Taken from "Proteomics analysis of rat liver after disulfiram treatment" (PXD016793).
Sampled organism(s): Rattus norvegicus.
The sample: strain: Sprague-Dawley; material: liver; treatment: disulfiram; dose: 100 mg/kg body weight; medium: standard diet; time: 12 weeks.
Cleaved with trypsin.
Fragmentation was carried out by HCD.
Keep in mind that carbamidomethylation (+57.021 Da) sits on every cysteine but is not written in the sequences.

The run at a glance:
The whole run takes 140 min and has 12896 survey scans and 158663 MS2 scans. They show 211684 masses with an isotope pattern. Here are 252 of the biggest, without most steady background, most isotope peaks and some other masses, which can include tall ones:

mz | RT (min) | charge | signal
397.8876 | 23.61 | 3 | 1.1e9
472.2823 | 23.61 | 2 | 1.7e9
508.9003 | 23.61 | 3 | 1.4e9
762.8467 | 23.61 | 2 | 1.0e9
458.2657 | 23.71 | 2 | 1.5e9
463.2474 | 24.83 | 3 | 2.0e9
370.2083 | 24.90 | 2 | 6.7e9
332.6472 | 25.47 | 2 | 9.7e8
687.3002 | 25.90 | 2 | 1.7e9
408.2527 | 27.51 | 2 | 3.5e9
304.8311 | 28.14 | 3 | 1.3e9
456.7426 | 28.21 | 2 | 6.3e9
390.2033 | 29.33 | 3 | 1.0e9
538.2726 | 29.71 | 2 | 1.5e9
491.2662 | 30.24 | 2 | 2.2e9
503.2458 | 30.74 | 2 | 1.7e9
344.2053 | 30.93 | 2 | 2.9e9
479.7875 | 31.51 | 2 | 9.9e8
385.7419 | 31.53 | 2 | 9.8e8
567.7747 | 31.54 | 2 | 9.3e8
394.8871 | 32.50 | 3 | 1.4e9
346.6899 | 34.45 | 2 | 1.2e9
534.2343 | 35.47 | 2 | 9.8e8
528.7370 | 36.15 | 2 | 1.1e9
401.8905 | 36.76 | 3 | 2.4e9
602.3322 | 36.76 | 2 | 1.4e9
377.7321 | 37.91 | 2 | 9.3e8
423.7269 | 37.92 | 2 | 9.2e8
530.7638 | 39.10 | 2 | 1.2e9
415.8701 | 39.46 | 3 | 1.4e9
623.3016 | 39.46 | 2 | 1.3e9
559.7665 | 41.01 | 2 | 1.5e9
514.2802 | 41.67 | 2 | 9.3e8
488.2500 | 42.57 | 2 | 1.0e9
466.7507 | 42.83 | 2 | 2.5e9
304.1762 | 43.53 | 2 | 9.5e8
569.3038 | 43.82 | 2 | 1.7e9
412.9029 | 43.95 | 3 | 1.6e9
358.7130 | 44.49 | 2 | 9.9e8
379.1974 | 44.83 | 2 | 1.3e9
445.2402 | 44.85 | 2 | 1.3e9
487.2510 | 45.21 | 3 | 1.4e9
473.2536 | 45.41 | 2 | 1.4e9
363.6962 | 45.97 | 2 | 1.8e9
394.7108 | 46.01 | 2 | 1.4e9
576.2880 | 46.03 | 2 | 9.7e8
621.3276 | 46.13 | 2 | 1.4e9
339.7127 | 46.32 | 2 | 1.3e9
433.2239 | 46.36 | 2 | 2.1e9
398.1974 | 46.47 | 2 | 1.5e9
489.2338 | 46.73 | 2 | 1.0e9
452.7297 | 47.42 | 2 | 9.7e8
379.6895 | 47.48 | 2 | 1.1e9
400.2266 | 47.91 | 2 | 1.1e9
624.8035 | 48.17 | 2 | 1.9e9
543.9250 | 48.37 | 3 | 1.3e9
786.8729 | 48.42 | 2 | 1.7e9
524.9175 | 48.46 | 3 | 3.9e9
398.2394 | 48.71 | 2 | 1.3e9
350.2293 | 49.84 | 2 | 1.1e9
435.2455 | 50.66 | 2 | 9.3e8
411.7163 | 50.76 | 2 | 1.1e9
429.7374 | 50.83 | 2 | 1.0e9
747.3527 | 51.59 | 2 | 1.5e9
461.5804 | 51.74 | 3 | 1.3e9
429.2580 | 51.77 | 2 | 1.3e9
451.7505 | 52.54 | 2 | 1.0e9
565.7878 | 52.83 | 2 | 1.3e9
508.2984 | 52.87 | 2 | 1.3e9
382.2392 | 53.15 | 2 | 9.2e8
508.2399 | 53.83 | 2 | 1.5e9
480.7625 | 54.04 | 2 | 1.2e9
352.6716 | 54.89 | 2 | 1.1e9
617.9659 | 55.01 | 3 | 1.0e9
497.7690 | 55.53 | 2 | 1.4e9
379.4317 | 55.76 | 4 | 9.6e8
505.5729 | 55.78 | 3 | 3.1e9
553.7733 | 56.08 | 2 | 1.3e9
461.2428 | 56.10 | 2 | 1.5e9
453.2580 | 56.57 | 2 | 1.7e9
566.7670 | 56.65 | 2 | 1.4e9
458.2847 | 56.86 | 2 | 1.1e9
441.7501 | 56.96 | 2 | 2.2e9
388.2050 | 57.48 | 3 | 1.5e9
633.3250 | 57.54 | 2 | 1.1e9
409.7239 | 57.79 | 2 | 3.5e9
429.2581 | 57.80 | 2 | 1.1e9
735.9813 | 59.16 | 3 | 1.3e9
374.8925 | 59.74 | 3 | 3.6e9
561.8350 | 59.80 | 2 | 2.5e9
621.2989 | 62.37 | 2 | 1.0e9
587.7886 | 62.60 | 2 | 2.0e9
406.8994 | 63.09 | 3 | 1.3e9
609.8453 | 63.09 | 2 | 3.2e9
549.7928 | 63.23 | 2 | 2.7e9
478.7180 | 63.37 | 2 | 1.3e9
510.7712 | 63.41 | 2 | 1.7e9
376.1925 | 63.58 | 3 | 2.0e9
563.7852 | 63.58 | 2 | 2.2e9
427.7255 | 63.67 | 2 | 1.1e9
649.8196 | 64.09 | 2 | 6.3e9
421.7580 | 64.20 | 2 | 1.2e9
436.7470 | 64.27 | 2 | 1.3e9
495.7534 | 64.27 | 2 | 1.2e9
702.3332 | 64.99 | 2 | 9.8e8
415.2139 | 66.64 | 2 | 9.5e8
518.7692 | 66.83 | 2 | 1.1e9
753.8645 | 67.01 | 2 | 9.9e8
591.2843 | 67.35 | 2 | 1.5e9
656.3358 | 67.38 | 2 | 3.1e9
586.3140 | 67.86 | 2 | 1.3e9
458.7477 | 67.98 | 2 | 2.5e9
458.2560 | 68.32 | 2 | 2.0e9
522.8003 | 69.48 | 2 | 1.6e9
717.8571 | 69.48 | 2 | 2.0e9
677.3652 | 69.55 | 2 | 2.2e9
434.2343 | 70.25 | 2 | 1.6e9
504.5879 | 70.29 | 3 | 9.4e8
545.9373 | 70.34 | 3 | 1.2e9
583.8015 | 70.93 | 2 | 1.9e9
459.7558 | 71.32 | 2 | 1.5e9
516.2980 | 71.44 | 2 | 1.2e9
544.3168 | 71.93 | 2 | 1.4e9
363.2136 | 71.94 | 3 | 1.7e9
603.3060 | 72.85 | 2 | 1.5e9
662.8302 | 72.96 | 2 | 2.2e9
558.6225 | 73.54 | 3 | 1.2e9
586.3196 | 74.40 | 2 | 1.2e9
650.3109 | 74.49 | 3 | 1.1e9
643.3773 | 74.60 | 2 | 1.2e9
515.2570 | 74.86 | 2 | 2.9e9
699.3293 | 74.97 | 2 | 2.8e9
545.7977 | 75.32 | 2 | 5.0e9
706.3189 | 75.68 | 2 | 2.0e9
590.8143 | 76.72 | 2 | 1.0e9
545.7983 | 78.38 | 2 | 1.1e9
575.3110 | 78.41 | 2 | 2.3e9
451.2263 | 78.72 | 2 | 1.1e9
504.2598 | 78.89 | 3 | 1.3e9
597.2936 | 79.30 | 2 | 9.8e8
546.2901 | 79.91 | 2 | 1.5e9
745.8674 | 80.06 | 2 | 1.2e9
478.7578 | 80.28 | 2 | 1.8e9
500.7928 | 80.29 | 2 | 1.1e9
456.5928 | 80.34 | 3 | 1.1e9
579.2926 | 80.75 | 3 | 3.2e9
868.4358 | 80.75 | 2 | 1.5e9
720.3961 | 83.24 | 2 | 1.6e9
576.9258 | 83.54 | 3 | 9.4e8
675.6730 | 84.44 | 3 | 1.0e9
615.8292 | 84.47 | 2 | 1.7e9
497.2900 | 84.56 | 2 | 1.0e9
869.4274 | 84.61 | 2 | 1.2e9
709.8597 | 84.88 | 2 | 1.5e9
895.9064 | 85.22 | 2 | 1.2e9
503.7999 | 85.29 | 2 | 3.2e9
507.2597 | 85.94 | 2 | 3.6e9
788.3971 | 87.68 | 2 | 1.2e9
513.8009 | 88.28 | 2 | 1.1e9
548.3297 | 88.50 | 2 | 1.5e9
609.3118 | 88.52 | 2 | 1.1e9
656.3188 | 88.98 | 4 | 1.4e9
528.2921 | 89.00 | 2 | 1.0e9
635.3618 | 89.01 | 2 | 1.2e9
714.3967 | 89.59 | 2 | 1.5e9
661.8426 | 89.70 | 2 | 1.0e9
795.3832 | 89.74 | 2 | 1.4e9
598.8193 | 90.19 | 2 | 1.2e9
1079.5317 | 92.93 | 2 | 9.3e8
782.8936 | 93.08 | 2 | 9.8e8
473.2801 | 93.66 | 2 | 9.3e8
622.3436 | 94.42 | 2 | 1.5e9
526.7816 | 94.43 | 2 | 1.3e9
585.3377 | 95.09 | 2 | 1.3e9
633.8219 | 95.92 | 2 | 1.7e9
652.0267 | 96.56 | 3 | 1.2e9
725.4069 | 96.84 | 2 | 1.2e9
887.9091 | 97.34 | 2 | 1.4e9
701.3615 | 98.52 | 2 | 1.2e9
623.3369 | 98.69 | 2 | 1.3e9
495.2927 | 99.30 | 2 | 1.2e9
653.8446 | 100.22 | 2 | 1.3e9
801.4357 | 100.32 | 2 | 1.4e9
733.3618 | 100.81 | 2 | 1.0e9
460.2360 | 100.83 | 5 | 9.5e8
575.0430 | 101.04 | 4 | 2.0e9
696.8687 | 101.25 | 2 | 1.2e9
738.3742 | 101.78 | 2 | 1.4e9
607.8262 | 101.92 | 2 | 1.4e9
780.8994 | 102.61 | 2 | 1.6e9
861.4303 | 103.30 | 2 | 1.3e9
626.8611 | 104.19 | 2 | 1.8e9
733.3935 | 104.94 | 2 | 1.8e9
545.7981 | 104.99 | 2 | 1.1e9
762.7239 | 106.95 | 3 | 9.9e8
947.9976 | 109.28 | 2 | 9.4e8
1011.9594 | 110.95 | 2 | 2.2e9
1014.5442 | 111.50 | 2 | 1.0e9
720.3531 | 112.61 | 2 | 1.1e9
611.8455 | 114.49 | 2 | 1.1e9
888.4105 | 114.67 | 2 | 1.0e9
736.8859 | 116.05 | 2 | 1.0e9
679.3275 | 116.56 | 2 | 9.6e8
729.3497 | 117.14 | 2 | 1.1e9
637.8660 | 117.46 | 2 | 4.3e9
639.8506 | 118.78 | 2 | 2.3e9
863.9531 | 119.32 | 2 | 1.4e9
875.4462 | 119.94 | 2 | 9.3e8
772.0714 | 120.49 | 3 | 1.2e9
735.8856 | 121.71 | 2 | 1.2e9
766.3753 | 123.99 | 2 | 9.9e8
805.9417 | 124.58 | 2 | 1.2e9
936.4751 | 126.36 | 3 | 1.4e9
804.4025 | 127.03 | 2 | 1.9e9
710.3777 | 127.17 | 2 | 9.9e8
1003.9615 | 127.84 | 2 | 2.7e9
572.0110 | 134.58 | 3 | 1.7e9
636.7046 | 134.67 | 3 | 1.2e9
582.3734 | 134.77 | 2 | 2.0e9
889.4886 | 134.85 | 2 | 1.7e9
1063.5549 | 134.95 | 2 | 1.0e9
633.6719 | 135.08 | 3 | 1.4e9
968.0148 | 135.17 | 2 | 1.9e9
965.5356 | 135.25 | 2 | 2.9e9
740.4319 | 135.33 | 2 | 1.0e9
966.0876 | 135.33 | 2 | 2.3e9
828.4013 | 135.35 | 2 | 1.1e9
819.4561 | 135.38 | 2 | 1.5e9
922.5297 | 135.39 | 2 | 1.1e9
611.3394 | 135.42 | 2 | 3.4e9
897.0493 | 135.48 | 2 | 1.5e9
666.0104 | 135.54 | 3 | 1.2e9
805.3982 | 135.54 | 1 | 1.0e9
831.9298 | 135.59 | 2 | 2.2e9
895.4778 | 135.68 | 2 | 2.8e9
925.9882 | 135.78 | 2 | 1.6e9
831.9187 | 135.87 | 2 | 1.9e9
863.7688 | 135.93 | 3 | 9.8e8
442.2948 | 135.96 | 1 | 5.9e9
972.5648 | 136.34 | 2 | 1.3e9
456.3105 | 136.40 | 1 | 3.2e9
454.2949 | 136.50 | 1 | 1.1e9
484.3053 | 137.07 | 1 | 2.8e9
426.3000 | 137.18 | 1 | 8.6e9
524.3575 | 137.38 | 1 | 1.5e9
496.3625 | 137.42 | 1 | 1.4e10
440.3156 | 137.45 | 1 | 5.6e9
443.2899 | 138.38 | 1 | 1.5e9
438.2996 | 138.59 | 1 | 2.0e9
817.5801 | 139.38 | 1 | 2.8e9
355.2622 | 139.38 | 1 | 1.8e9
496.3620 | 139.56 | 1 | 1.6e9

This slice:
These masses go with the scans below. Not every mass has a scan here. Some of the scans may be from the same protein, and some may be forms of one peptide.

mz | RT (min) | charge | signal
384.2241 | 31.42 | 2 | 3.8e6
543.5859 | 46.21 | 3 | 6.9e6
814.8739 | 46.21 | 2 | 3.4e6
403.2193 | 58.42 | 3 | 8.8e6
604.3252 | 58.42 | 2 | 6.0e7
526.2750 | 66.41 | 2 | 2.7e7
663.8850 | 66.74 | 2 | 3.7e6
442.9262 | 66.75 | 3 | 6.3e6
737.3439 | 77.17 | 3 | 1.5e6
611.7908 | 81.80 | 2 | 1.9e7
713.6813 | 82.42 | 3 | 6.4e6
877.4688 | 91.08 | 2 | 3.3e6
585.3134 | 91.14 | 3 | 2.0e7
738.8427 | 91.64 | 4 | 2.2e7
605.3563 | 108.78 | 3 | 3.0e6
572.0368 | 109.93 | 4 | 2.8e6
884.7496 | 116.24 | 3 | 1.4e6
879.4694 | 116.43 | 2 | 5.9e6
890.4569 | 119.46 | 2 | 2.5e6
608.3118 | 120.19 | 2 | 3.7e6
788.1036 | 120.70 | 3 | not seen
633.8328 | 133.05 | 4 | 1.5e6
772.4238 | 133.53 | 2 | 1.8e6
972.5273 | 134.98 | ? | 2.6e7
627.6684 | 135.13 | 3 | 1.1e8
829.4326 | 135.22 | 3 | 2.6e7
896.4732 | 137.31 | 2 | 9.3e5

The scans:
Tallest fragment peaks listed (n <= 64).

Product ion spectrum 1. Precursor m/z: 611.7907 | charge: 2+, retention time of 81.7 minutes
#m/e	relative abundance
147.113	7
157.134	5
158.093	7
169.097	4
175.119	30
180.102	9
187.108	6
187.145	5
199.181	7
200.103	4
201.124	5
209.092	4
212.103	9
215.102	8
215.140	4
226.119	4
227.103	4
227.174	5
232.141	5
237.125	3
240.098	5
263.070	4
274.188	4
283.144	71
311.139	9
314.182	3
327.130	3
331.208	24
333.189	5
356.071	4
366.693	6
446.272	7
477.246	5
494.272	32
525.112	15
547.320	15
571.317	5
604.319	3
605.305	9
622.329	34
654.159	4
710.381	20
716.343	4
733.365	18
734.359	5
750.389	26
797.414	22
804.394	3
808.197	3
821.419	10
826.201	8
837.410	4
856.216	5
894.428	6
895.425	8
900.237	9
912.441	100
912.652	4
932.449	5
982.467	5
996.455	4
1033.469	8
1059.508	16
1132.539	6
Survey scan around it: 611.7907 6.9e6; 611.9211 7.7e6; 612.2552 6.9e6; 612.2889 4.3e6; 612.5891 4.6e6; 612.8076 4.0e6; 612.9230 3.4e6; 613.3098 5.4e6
Interpretation: none found

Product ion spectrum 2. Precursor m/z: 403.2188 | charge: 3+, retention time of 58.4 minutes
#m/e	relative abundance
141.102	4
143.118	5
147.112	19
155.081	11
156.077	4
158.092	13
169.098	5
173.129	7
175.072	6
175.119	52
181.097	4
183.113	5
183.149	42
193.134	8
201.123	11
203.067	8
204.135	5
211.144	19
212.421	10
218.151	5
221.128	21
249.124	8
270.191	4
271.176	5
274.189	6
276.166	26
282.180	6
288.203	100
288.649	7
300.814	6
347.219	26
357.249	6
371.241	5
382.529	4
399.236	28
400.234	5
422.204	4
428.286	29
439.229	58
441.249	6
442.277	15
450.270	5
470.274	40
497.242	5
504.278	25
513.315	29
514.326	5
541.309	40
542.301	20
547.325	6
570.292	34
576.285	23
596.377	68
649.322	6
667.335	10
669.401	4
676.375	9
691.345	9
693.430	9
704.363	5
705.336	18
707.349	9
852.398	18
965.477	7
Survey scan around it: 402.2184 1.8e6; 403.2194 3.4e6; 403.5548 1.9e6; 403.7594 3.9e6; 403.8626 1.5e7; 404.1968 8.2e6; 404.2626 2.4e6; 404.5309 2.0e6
Interpretation: RLEAAYTDLR
Reliability: 0.99
Fragment assignments:
158.09: y1-NH3
175.12: y1
270.19: b2
271.18: y2-NH3
288.20: y2
371.24: a3
399.24: b3
442.28: a4
470.27: b4
504.28: y4
513.32: a5
541.31: b5
649.32: y5-H2O
667.34: y5
676.38: a6
704.36: b6
Apparently also in the isolation window: M(ox)PLFEHYTR, 3+, precursor 403.86. Ions: y2 276.17, y3 439.23, y4 576.29, y5 705.34, y6 852.40, y7 965.48

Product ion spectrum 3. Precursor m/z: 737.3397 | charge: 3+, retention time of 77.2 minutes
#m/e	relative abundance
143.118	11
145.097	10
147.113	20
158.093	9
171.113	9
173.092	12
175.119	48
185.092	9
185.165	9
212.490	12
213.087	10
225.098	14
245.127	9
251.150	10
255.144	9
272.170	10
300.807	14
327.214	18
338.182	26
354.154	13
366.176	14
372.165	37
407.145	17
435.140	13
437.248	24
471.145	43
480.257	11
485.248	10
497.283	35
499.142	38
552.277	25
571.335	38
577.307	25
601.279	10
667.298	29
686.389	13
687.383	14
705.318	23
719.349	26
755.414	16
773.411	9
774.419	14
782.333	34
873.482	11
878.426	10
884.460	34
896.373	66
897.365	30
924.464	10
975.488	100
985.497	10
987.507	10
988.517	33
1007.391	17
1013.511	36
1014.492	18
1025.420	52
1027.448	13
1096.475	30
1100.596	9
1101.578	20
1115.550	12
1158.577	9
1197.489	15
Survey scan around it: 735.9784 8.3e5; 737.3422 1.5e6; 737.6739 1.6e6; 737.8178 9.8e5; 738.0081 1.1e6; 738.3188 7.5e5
Interpretation: GIRPFPSEETAENDDDVYR
Reliability: 0.99
Fragment assignments:
143.12: a2
145.10: internal TA-CO
158.09: y1-NH3
171.11: b2
173.09: internal TA
175.12: y1
185.09: internal PS
245.13: internal PF
327.21: b3
338.18: y2
437.25: y3
552.28: y4
571.34: b5
667.30: y5
755.41: b7
782.33: y6
884.46: b8
896.37: y7
1007.39: y8-H2O
1013.51: b9
1025.42: y8
1197.49: y10

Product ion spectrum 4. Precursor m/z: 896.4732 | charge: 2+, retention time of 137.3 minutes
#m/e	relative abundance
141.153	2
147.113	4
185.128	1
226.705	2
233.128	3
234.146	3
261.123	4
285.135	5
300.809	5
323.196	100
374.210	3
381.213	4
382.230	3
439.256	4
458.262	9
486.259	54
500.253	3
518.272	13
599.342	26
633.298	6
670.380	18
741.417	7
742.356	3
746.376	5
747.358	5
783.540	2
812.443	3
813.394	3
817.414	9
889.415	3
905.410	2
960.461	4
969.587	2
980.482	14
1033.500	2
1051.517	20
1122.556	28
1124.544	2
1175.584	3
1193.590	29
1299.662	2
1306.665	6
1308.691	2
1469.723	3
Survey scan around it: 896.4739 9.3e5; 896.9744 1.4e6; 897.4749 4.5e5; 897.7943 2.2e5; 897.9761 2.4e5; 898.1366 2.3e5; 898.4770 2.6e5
Interpretation: unassigned

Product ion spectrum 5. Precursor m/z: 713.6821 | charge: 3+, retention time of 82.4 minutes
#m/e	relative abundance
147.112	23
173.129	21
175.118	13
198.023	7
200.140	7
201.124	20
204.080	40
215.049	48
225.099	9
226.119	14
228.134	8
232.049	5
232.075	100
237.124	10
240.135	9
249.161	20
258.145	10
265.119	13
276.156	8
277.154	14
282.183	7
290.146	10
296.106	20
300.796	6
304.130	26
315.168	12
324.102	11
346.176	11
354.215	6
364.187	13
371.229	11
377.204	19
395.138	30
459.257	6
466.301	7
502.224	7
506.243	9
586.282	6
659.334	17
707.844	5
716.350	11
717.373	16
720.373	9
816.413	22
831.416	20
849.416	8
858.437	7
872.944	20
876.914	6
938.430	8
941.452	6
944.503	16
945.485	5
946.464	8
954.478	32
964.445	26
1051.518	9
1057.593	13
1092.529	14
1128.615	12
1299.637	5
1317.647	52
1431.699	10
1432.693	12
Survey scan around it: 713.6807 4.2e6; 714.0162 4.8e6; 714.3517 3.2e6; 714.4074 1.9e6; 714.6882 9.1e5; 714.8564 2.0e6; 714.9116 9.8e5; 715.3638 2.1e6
Interpretation: ACYLSINPQKDETLETEK
Reliability: 0.99
Fragment assignments:
147.11: y1
200.14: internal IN-CO
204.08: a2
226.12: internal PQ
228.13: internal IN
232.08: b2
249.16: internal YL-CO
258.15: y2-H2O
276.16: y2
277.15: internal YL
296.11: internal CY-CO
315.17: internal SIN
324.10: internal CY
346.18: internal YLS-H2O
354.22: internal PQK
364.19: internal YLS
377.20: y3
395.14: b3
506.24: y4
659.33: y11++
707.84: y12-NH3++
716.35: y12++
720.37: y6
816.41: y14++
831.42: y7-H2O
849.42: y7
872.94: y15++
945.49: y16-H2O++
954.48: y16++
964.45: y8
1092.53: y9
1299.64: y11-H2O
1317.65: y11
1431.70: y12
1432.69: y12 13C
Apparently also in the isolation window: LSVALINPTDKEK, 2+, precursor 714.41. Ions: b2 201.12, b4 371.23, y6 717.37, y8 944.50, y9 1057.59, y10 1128.62

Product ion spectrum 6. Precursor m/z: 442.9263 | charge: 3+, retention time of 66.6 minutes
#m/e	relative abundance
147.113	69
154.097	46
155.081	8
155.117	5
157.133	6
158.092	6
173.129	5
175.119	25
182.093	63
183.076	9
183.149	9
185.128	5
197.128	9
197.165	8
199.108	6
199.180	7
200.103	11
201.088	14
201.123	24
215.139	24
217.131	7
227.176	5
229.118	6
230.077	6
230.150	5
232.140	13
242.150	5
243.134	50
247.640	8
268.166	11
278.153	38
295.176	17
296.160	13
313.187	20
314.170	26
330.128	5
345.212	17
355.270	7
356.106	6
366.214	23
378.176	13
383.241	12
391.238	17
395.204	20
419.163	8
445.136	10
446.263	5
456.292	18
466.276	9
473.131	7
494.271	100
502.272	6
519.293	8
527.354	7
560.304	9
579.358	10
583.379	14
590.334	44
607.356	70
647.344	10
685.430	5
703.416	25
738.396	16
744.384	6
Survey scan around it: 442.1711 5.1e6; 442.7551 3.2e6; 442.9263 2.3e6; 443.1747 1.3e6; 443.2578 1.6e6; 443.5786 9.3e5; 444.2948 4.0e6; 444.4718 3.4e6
Interpretation: KLLLDPSNTPTK
Reliability: 0.90
Fragment assignments:
147.11: y1
230.15: y2-H2O
345.21: y3
355.27: b3
446.26: y4
560.30: y5
583.38: b5
647.34: y6
744.38: y7

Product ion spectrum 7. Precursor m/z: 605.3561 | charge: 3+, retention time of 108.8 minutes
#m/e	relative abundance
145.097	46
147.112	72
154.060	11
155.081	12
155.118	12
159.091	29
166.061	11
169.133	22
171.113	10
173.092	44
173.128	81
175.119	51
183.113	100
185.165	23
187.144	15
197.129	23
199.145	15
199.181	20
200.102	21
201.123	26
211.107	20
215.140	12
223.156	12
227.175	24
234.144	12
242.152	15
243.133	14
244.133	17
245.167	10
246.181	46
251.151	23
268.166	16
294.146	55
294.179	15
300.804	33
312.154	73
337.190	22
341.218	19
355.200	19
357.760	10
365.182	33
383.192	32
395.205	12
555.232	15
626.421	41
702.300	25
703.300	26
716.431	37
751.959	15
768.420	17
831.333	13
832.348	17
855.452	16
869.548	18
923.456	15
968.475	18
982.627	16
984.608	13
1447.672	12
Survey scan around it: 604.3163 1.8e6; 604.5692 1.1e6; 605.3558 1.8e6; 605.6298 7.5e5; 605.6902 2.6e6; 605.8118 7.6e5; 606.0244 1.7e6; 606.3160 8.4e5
Interpretation: (pyro)-QVTAAQLHLKDPVAIVK
Reliability: 0.99
Fragment assignments:
147.11: y1
183.11: a2
211.11: b2
246.18: y2
268.17: internal PVA
294.15: b3-H2O
312.15: b3
355.20: a4
365.18: b4-H2O
383.19: b4
626.42: y6
716.43: y13++
751.96: y14++
869.55: y8
982.63: y9

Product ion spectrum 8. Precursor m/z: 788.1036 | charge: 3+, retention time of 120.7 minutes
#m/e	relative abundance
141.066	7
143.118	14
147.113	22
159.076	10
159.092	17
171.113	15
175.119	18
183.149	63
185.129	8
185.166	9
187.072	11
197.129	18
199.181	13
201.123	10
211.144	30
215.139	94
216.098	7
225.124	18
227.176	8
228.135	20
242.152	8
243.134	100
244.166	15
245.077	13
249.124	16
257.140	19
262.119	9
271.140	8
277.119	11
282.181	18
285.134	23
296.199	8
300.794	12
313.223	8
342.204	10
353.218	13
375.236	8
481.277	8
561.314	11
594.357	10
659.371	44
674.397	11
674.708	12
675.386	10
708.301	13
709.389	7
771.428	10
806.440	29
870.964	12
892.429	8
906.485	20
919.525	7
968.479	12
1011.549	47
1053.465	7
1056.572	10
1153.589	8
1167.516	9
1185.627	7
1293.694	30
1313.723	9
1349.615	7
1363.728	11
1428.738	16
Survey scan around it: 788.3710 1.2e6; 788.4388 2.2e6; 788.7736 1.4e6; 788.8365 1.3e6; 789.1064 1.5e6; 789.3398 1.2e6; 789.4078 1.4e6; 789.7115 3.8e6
Interpretation: IGGLFIYNHKGEVLIS(fo)RVYR
Reliability: 0.35
Next best: GLAVSGKPGHLAMSKRNPSWLR (confidence 0.20); anything else (confidence 0.45)
Fragment assignments, assuming the first:
143.12: a2
171.11: b2
175.12: y1
228.14: b3
674.40: y11++
771.43: b14++
1011.55: y16++

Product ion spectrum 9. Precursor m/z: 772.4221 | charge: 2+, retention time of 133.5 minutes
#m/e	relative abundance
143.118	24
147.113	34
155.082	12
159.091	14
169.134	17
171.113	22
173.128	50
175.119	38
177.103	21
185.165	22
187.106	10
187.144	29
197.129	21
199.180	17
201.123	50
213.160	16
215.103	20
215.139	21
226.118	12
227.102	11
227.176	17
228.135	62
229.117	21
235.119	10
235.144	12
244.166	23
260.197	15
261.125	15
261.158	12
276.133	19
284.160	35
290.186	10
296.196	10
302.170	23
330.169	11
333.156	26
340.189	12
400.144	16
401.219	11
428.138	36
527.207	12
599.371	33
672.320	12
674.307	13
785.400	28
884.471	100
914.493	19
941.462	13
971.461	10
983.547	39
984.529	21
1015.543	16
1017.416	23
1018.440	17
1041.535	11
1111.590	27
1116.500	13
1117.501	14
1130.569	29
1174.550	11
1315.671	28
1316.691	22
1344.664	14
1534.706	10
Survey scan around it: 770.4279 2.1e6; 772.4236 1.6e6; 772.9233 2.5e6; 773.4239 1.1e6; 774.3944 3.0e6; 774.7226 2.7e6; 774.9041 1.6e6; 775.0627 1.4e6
Interpretation: VDAKEELVVQFGIP
Reliability: 0.99
Fragment assignments:
187.11: a2
215.10: b2
333.16: internal QFG
672.32: b6
785.40: b7
884.47: b8
983.55: b9
984.53: y9-NH3
1111.59: b10
1315.67: b12

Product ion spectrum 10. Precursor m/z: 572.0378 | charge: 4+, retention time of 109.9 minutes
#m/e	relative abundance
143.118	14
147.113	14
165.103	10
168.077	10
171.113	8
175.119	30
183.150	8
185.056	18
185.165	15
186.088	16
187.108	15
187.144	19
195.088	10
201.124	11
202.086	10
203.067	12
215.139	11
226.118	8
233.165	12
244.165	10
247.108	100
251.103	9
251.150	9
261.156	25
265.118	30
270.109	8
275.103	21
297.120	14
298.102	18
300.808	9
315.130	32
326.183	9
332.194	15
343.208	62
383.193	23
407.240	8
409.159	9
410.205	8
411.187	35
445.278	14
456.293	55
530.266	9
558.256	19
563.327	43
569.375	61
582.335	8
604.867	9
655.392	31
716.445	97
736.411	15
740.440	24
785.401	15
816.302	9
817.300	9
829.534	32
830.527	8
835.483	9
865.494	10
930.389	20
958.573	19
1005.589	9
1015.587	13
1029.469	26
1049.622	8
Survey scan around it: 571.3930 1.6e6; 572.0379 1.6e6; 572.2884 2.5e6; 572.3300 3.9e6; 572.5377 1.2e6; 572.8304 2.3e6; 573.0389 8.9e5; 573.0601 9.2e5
Interpretation: unassigned
Part of the spectrum fits: QGEIFLLPAR, 2+, precursor 572.33. Ions: y1 175.12, b2 186.09, b3 315.13, y3 343.21, y4 456.29, y5 569.38, y6 716.45, y7 829.53, y8 958.57, y9 1015.59

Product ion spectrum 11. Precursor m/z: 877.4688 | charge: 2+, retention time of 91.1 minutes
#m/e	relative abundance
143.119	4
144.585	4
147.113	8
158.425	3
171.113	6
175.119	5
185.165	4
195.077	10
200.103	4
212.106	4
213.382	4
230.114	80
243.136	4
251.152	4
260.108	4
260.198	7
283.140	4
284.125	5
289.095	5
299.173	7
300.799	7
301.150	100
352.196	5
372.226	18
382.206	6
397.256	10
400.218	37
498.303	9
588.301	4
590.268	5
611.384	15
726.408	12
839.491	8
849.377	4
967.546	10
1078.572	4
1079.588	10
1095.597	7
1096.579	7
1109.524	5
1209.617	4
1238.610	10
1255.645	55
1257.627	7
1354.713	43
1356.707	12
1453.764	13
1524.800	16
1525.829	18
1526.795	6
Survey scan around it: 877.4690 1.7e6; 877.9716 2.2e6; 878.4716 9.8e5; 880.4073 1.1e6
Interpretation: TQAVVCQQLDLTHLK
Reliability: 0.99
Fragment assignments:
143.12: internal AV-CO
147.11: y1
171.11: internal AV
200.10: internal QA
212.11: b2-H2O
230.11: b2
251.15: internal HL
260.11: internal VC
260.20: y2
283.14: b3-H2O
284.13: b3-NH3
289.10: internal CQ
299.17: internal QAV
301.15: b3
352.20: internal LTH
372.23: a4
382.21: b4-H2O
397.26: y3
400.22: b4
498.30: y4
611.38: y5
726.41: y6
839.49: y7
967.55: y8
1078.57: y9-NH3
1095.60: y9
1238.61: b11-H2O
1255.65: y10
1354.71: y11
1453.76: y12
1524.80: y13

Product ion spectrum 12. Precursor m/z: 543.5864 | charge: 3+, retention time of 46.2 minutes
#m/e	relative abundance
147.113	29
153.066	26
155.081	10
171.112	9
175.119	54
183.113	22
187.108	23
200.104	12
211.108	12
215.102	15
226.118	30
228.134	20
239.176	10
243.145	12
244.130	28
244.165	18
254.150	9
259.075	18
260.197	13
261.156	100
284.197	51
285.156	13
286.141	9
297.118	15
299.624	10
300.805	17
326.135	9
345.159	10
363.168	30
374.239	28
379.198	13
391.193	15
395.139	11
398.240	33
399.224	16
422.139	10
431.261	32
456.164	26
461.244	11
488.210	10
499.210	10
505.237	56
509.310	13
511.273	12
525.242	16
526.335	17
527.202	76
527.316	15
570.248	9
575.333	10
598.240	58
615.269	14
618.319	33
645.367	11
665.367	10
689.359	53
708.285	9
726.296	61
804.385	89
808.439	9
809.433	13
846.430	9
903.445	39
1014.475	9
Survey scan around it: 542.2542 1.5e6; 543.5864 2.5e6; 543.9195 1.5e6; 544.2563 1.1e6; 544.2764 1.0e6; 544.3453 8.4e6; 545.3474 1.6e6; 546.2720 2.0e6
Interpretation: HGTCAAQVDALNSER
Reliability: 0.99
Fragment assignments:
175.12: y1
187.11: internal VD-CO
200.10: internal AQ
215.10: internal VD
228.13: internal QV
286.14: internal VDA
299.62: b6++
391.19: y3
399.22: internal VDAL
456.16: b4
488.21: y4-NH3
499.21: a5
505.24: y4
527.20: b5
570.25: a6
598.24: b6
618.32: y5
689.36: y6
708.29: b7-H2O
726.30: b7
804.39: y7
903.45: y8
1014.48: y9-NH3

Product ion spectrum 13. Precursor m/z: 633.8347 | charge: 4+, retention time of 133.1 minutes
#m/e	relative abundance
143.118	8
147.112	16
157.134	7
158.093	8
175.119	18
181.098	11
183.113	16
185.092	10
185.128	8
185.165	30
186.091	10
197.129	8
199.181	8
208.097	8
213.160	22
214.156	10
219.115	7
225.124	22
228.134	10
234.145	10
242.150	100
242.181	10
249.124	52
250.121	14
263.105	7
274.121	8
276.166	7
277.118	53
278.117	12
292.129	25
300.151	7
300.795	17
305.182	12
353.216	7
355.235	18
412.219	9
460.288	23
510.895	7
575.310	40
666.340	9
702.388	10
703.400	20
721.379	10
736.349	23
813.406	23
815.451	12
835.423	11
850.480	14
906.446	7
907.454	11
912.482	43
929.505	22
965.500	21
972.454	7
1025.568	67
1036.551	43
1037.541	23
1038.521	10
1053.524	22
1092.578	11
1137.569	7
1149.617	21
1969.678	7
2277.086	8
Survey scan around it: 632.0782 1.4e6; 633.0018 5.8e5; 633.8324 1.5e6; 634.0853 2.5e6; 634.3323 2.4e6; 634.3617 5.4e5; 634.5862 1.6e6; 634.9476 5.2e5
Interpretation: FEIKPSINYYQLADFKDALTR
Reliability: 0.99
Fragment assignments:
158.09: y1-NH3
175.12: y1
249.12: a2
276.17: y2
277.12: b2
412.22: internal PSIN
460.29: y4
575.31: y5
702.39: b6
703.40: y6
815.45: b7
850.48: y7
906.45: b15-H2O++
907.45: y15-NH3++
912.48: b8-NH3
929.51: b8
965.50: y8
1036.55: y9
1092.58: b9
1149.62: y10
Apparently also in the isolation window: LQIVFDFVASK, 2+, precursor 633.86. Ions: y1 147.11, y2 234.15, b2 242.15, y3 305.18, b3 355.24, y6 666.34, y9 1025.57

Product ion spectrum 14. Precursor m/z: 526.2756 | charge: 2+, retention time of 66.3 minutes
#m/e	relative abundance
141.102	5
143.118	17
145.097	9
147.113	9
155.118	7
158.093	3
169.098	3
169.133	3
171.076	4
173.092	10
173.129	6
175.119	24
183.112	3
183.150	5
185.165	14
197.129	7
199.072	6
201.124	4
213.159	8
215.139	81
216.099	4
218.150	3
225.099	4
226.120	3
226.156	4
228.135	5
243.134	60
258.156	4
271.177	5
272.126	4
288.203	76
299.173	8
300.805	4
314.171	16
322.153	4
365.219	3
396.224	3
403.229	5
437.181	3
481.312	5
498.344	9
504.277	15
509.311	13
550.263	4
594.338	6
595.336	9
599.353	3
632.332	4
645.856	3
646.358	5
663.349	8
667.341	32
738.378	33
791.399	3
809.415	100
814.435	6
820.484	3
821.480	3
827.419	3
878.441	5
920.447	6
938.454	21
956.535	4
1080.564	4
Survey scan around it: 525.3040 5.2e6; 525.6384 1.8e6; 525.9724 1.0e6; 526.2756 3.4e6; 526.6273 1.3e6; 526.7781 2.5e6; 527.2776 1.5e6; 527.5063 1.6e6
Compared with scan 2, this peptide measures about 156.10 Da lighter. Shared peaks include that scan's y1, y2, y4 and y5. Shifted by that mass: scan 2's b3 to 243.13 (b2 here), b4 to 314.17 (b3 here).
Interpretation: LEAAYTDLR
Reliability: 0.99
Fragment assignments:
158.09: y1-NH3
175.12: y1
215.14: a2
243.13: b2
271.18: y2-NH3
272.13: internal EAA
288.20: y2
314.17: b3
403.23: y3
504.28: y4
667.34: y5
738.38: y6
791.40: y7-H2O
809.42: y7
920.45: y8-H2O
938.45: y8

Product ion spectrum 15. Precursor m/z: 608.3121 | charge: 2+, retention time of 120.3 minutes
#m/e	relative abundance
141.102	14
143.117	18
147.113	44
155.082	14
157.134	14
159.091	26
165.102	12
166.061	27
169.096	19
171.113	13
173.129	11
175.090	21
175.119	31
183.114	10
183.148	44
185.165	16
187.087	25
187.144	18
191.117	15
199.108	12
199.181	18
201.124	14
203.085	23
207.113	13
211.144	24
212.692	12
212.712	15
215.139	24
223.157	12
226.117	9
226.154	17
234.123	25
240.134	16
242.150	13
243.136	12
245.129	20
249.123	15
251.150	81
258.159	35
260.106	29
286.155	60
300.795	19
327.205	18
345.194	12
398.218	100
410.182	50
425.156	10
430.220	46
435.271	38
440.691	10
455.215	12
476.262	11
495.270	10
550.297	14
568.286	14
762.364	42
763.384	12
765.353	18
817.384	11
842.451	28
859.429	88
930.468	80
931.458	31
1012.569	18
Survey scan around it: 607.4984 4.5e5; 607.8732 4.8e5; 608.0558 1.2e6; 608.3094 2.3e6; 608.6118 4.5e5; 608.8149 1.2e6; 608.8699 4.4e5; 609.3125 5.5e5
Interpretation: VWAPPDDFRI
Reliability: 0.98
Fragment assignments:
159.09: imm(W)
258.16: a2
286.16: b2
430.22: y7++
435.27: y3
550.30: y4
859.43: y7
930.47: y8

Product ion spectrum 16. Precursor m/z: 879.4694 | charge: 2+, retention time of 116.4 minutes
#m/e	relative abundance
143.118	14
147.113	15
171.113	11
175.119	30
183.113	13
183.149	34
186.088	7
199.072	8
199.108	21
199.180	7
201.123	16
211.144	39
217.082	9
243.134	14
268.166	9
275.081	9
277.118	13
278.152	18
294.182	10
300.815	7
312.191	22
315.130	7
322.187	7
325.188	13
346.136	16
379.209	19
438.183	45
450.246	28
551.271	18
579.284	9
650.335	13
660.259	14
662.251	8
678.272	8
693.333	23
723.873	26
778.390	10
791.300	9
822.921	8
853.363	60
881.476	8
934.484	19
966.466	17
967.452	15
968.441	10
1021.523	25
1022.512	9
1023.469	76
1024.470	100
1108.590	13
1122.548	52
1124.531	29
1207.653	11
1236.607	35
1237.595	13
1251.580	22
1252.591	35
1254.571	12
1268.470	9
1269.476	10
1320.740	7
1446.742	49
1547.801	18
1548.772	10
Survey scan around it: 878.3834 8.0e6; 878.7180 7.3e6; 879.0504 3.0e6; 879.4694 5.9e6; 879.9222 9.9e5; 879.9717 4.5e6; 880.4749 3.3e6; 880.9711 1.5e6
Interpretation: IPTPLNTSGVQVICMK
Reliability: 0.99
Fragment assignments:
147.11: y1
183.15: a2
211.14: b2
278.15: y2
294.18: b3-H2O
312.19: b3
325.19: internal PLN
438.18: y3
551.27: y4
650.34: y5
723.87: y13++
778.39: y6
822.92: y15++
881.48: b9
934.48: y8
1021.52: y9
1108.59: b11
1122.55: y10
1207.65: b12
1236.61: y11
1320.74: b13
1446.74: y13
1547.80: y14
Apparently also in the isolation window: ESFEGQMTEDNIEVGICNEAGFR, 3+, precursor 878.05. Ions: y1 175.12, b2 217.08, y2 322.19, y3 379.21, y4 450.25, y5 579.28, b6 678.27, y6 693.33, y7 853.36, y9 1023.47, y11 1251.58, b11 1268.47

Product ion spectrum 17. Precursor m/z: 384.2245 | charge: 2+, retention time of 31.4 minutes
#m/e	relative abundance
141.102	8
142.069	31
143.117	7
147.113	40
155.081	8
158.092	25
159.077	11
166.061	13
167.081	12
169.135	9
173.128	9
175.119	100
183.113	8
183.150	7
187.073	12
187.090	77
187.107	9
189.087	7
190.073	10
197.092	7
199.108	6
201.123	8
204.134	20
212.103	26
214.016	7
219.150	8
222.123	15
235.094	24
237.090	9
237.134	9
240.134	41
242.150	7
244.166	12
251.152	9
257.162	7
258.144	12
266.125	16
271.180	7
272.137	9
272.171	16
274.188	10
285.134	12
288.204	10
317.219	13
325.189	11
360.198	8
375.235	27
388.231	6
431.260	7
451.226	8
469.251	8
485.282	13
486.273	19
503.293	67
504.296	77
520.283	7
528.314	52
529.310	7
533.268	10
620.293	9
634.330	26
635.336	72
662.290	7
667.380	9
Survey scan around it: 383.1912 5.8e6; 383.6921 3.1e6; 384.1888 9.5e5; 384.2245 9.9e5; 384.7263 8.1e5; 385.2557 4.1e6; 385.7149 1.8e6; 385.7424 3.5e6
Interpretation: (pyro)-QKPNLGK
Reliability: 0.99
Fragment assignments:
147.11: y1
187.11: y2-NH3
204.13: y2
222.12: b2-H2O
240.13: b2
317.22: y3
431.26: y4
451.23: b4
528.31: y5

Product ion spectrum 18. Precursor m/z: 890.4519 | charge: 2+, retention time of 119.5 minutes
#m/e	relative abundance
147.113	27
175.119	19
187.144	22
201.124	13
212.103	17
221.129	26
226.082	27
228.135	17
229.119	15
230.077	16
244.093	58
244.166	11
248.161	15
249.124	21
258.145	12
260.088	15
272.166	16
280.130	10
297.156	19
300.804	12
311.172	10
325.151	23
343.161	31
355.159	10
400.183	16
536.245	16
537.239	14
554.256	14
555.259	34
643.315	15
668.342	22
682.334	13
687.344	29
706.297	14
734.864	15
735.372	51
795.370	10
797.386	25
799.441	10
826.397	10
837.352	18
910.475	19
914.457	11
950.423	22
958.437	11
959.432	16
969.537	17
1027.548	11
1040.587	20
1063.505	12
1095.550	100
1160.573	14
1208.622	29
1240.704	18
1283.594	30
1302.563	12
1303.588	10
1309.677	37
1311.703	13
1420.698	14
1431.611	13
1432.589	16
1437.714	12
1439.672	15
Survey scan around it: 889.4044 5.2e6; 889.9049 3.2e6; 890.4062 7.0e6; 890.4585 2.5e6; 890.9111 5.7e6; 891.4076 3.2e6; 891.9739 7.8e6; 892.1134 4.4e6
Interpretation: ENVQTIGQIELCFTK
Reliability: 0.99
Fragment assignments:
147.11: y1
226.08: b2-H2O
244.09: b2
248.16: y2
325.15: b3-H2O
343.16: b3
554.26: b5-H2O
555.26: y4
668.34: y5
797.39: y6
910.48: y7
1095.55: y9
1208.62: y10
1309.68: y11
1420.70: y12-NH3

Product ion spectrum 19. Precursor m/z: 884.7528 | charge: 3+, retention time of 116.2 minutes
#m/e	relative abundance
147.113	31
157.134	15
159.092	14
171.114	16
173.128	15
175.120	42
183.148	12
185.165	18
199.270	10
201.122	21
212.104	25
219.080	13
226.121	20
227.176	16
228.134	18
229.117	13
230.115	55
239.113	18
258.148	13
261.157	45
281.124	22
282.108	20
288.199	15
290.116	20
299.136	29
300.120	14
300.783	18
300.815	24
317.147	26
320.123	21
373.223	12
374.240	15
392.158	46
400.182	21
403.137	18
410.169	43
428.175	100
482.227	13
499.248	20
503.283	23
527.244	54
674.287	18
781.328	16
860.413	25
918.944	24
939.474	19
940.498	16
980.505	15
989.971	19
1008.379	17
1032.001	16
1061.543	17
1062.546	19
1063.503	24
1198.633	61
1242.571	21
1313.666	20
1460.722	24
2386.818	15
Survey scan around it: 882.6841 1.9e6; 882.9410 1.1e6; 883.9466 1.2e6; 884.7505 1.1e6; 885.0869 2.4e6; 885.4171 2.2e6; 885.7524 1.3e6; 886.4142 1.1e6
Interpretation: (pyro)-QSTQVM(ox)AASMSAFDPLKNQDEINK
Reliability: 0.90
Fragment assignments:
147.11: y1
212.10: internal TQ-H2O
219.08: internal M(ox)A
228.13: internal QV
230.12: internal TQ
261.16: y2
282.11: b3-H2O
290.12: internal M(ox)AA
299.14: internal STQ-H2O
300.12: b3
317.15: internal STQ
374.24: y3
400.18: a4
410.17: b4-H2O
428.18: b4
499.25: a5
503.28: y4
527.24: b5
674.29: b6
860.41: y7
918.94: y16++
989.97: y18++
1063.50: y19++
1198.63: y10
1313.67: y11
1460.72: y12

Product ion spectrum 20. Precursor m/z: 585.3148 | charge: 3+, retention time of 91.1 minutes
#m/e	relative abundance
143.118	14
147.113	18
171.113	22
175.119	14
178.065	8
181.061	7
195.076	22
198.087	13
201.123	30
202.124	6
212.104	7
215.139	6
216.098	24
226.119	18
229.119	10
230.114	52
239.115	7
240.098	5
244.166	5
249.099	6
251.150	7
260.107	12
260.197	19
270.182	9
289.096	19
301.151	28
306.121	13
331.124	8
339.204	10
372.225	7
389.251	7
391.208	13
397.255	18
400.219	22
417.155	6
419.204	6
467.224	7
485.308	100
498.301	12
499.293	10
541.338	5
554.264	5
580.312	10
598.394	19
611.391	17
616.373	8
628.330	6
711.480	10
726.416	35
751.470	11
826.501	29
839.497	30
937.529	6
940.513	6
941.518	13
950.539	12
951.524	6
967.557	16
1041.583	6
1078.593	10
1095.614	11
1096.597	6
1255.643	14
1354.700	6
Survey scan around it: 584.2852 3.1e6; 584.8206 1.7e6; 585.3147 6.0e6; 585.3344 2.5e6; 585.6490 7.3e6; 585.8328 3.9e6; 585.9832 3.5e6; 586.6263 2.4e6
Same neutral mass as scan 11, at another charge and at about the same time. The peaks in common include that scan's y4, y5, y6, y7, y8, y9, y10 and y11.
Interpretation: TQAVVCQQLDLTHLK
Reliability: 0.99
Fragment assignments:
147.11: y1
212.10: b2-H2O
230.11: b2
260.20: y2
270.18: internal AVV
301.15: b3
372.23: a4
397.26: y3
400.22: b4
417.16: internal CQQ
467.22: internal DLTH
498.30: y4
499.29: b5
611.39: y5
628.33: y10++
726.42: y6
839.50: y7
950.54: y8-NH3
967.56: y8
1078.59: y9-NH3
1095.61: y9
1255.64: y10
1354.70: y11

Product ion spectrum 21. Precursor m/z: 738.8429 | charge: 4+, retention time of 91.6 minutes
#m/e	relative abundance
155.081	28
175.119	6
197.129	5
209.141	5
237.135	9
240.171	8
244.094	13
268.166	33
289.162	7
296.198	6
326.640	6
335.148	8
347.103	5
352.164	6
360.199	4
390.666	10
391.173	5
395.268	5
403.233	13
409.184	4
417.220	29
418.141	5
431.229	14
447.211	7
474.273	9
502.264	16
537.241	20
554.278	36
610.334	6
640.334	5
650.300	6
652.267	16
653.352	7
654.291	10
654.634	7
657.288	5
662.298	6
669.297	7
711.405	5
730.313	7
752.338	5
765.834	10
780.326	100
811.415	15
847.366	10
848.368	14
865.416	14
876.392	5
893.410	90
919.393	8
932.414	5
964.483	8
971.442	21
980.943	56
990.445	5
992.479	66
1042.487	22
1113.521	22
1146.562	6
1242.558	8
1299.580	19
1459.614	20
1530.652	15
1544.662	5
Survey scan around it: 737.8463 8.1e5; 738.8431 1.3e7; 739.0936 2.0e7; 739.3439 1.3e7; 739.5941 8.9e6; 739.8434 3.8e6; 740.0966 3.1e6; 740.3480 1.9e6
Interpretation: unknown

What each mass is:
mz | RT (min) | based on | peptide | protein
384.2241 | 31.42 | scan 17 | (pyro)-QKPNLGK | Abce1
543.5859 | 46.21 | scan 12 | HGTCAAQVDALNSER | Rnaset2
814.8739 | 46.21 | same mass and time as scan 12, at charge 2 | HGTCAAQVDALNSER | Rnaset2
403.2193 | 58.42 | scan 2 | RLEAAYTDLR | Tbca
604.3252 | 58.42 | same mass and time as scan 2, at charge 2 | RLEAAYTDLR | Tbca
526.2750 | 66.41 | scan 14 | LEAAYTDLR | Tbca
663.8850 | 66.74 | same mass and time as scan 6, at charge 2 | KLLLDPSNTPTK | Lamtor1
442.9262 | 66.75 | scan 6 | KLLLDPSNTPTK | Lamtor1
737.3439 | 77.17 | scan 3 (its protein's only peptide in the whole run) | GIRPFPSEETAENDDDVYR | Vav2 (rests on one peptide)
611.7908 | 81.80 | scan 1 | no label | -
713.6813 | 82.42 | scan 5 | ACYLSINPQKDETLETEK | Actr1a
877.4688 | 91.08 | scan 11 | TQAVVCQQLDLTHLK | Abce1
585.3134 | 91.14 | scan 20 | TQAVVCQQLDLTHLK | Abce1
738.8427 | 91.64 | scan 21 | no label | -
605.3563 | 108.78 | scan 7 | (pyro)-QVTAAQLHLKDPVAIVK | Mrpl13
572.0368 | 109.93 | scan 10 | no label | -
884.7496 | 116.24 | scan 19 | (pyro)-QSTQVM(ox)AASMSAFDPLKNQDEINK | Tfg
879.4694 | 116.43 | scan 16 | IPTPLNTSGVQVICMK | Ap2m1
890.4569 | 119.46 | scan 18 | ENVQTIGQIELCFTK | Rnaset2
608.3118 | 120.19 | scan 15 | VWAPPDDFRI | Mrpl13
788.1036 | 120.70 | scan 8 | IGGLFIYNHKGEVLIS(fo)RVYR (only a guess) | Ap2m1, if the peptide is right
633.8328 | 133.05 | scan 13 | FEIKPSINYYQLADFKDALTR | Rnaset2
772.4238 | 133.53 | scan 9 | VDAKEELVVQFGIP | Lamtor1
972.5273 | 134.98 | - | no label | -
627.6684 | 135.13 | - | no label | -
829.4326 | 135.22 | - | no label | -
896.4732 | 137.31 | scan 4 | no label | -

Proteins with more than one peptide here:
- Scans 2 and 14: 2 peptides of Tubulin-specific chaperone A (Tbca, Q6PEC1). These scans cover residues 70-79 of its 108 residues.
- Scans 6 and 9: 2 peptides of Ragulator complex protein LAMTOR1 (Lamtor1, Q6P791). These scans cover residues 20-31 and 148-161 of its 161 residues.
- Scans 7 and 15: 2 peptides of Large ribosomal subunit protein uL13m (Mrpl13, F7FDQ1). These scans cover residues 89-105 and 169-178 of its 178 residues.
- Scans 11, 17 and 20: 2 peptides of ATP-binding cassette sub-family E member 1 (Abce1, A6IYH8). These scans cover residues 127-133 and 196-210 of its 599 residues.
- Scans 12, 13 and 18: 3 peptides of Rnaset2 protein (Rnaset2, B5DF79). These scans cover residues 120-134, 156-176 and 193-207 of its 329 residues.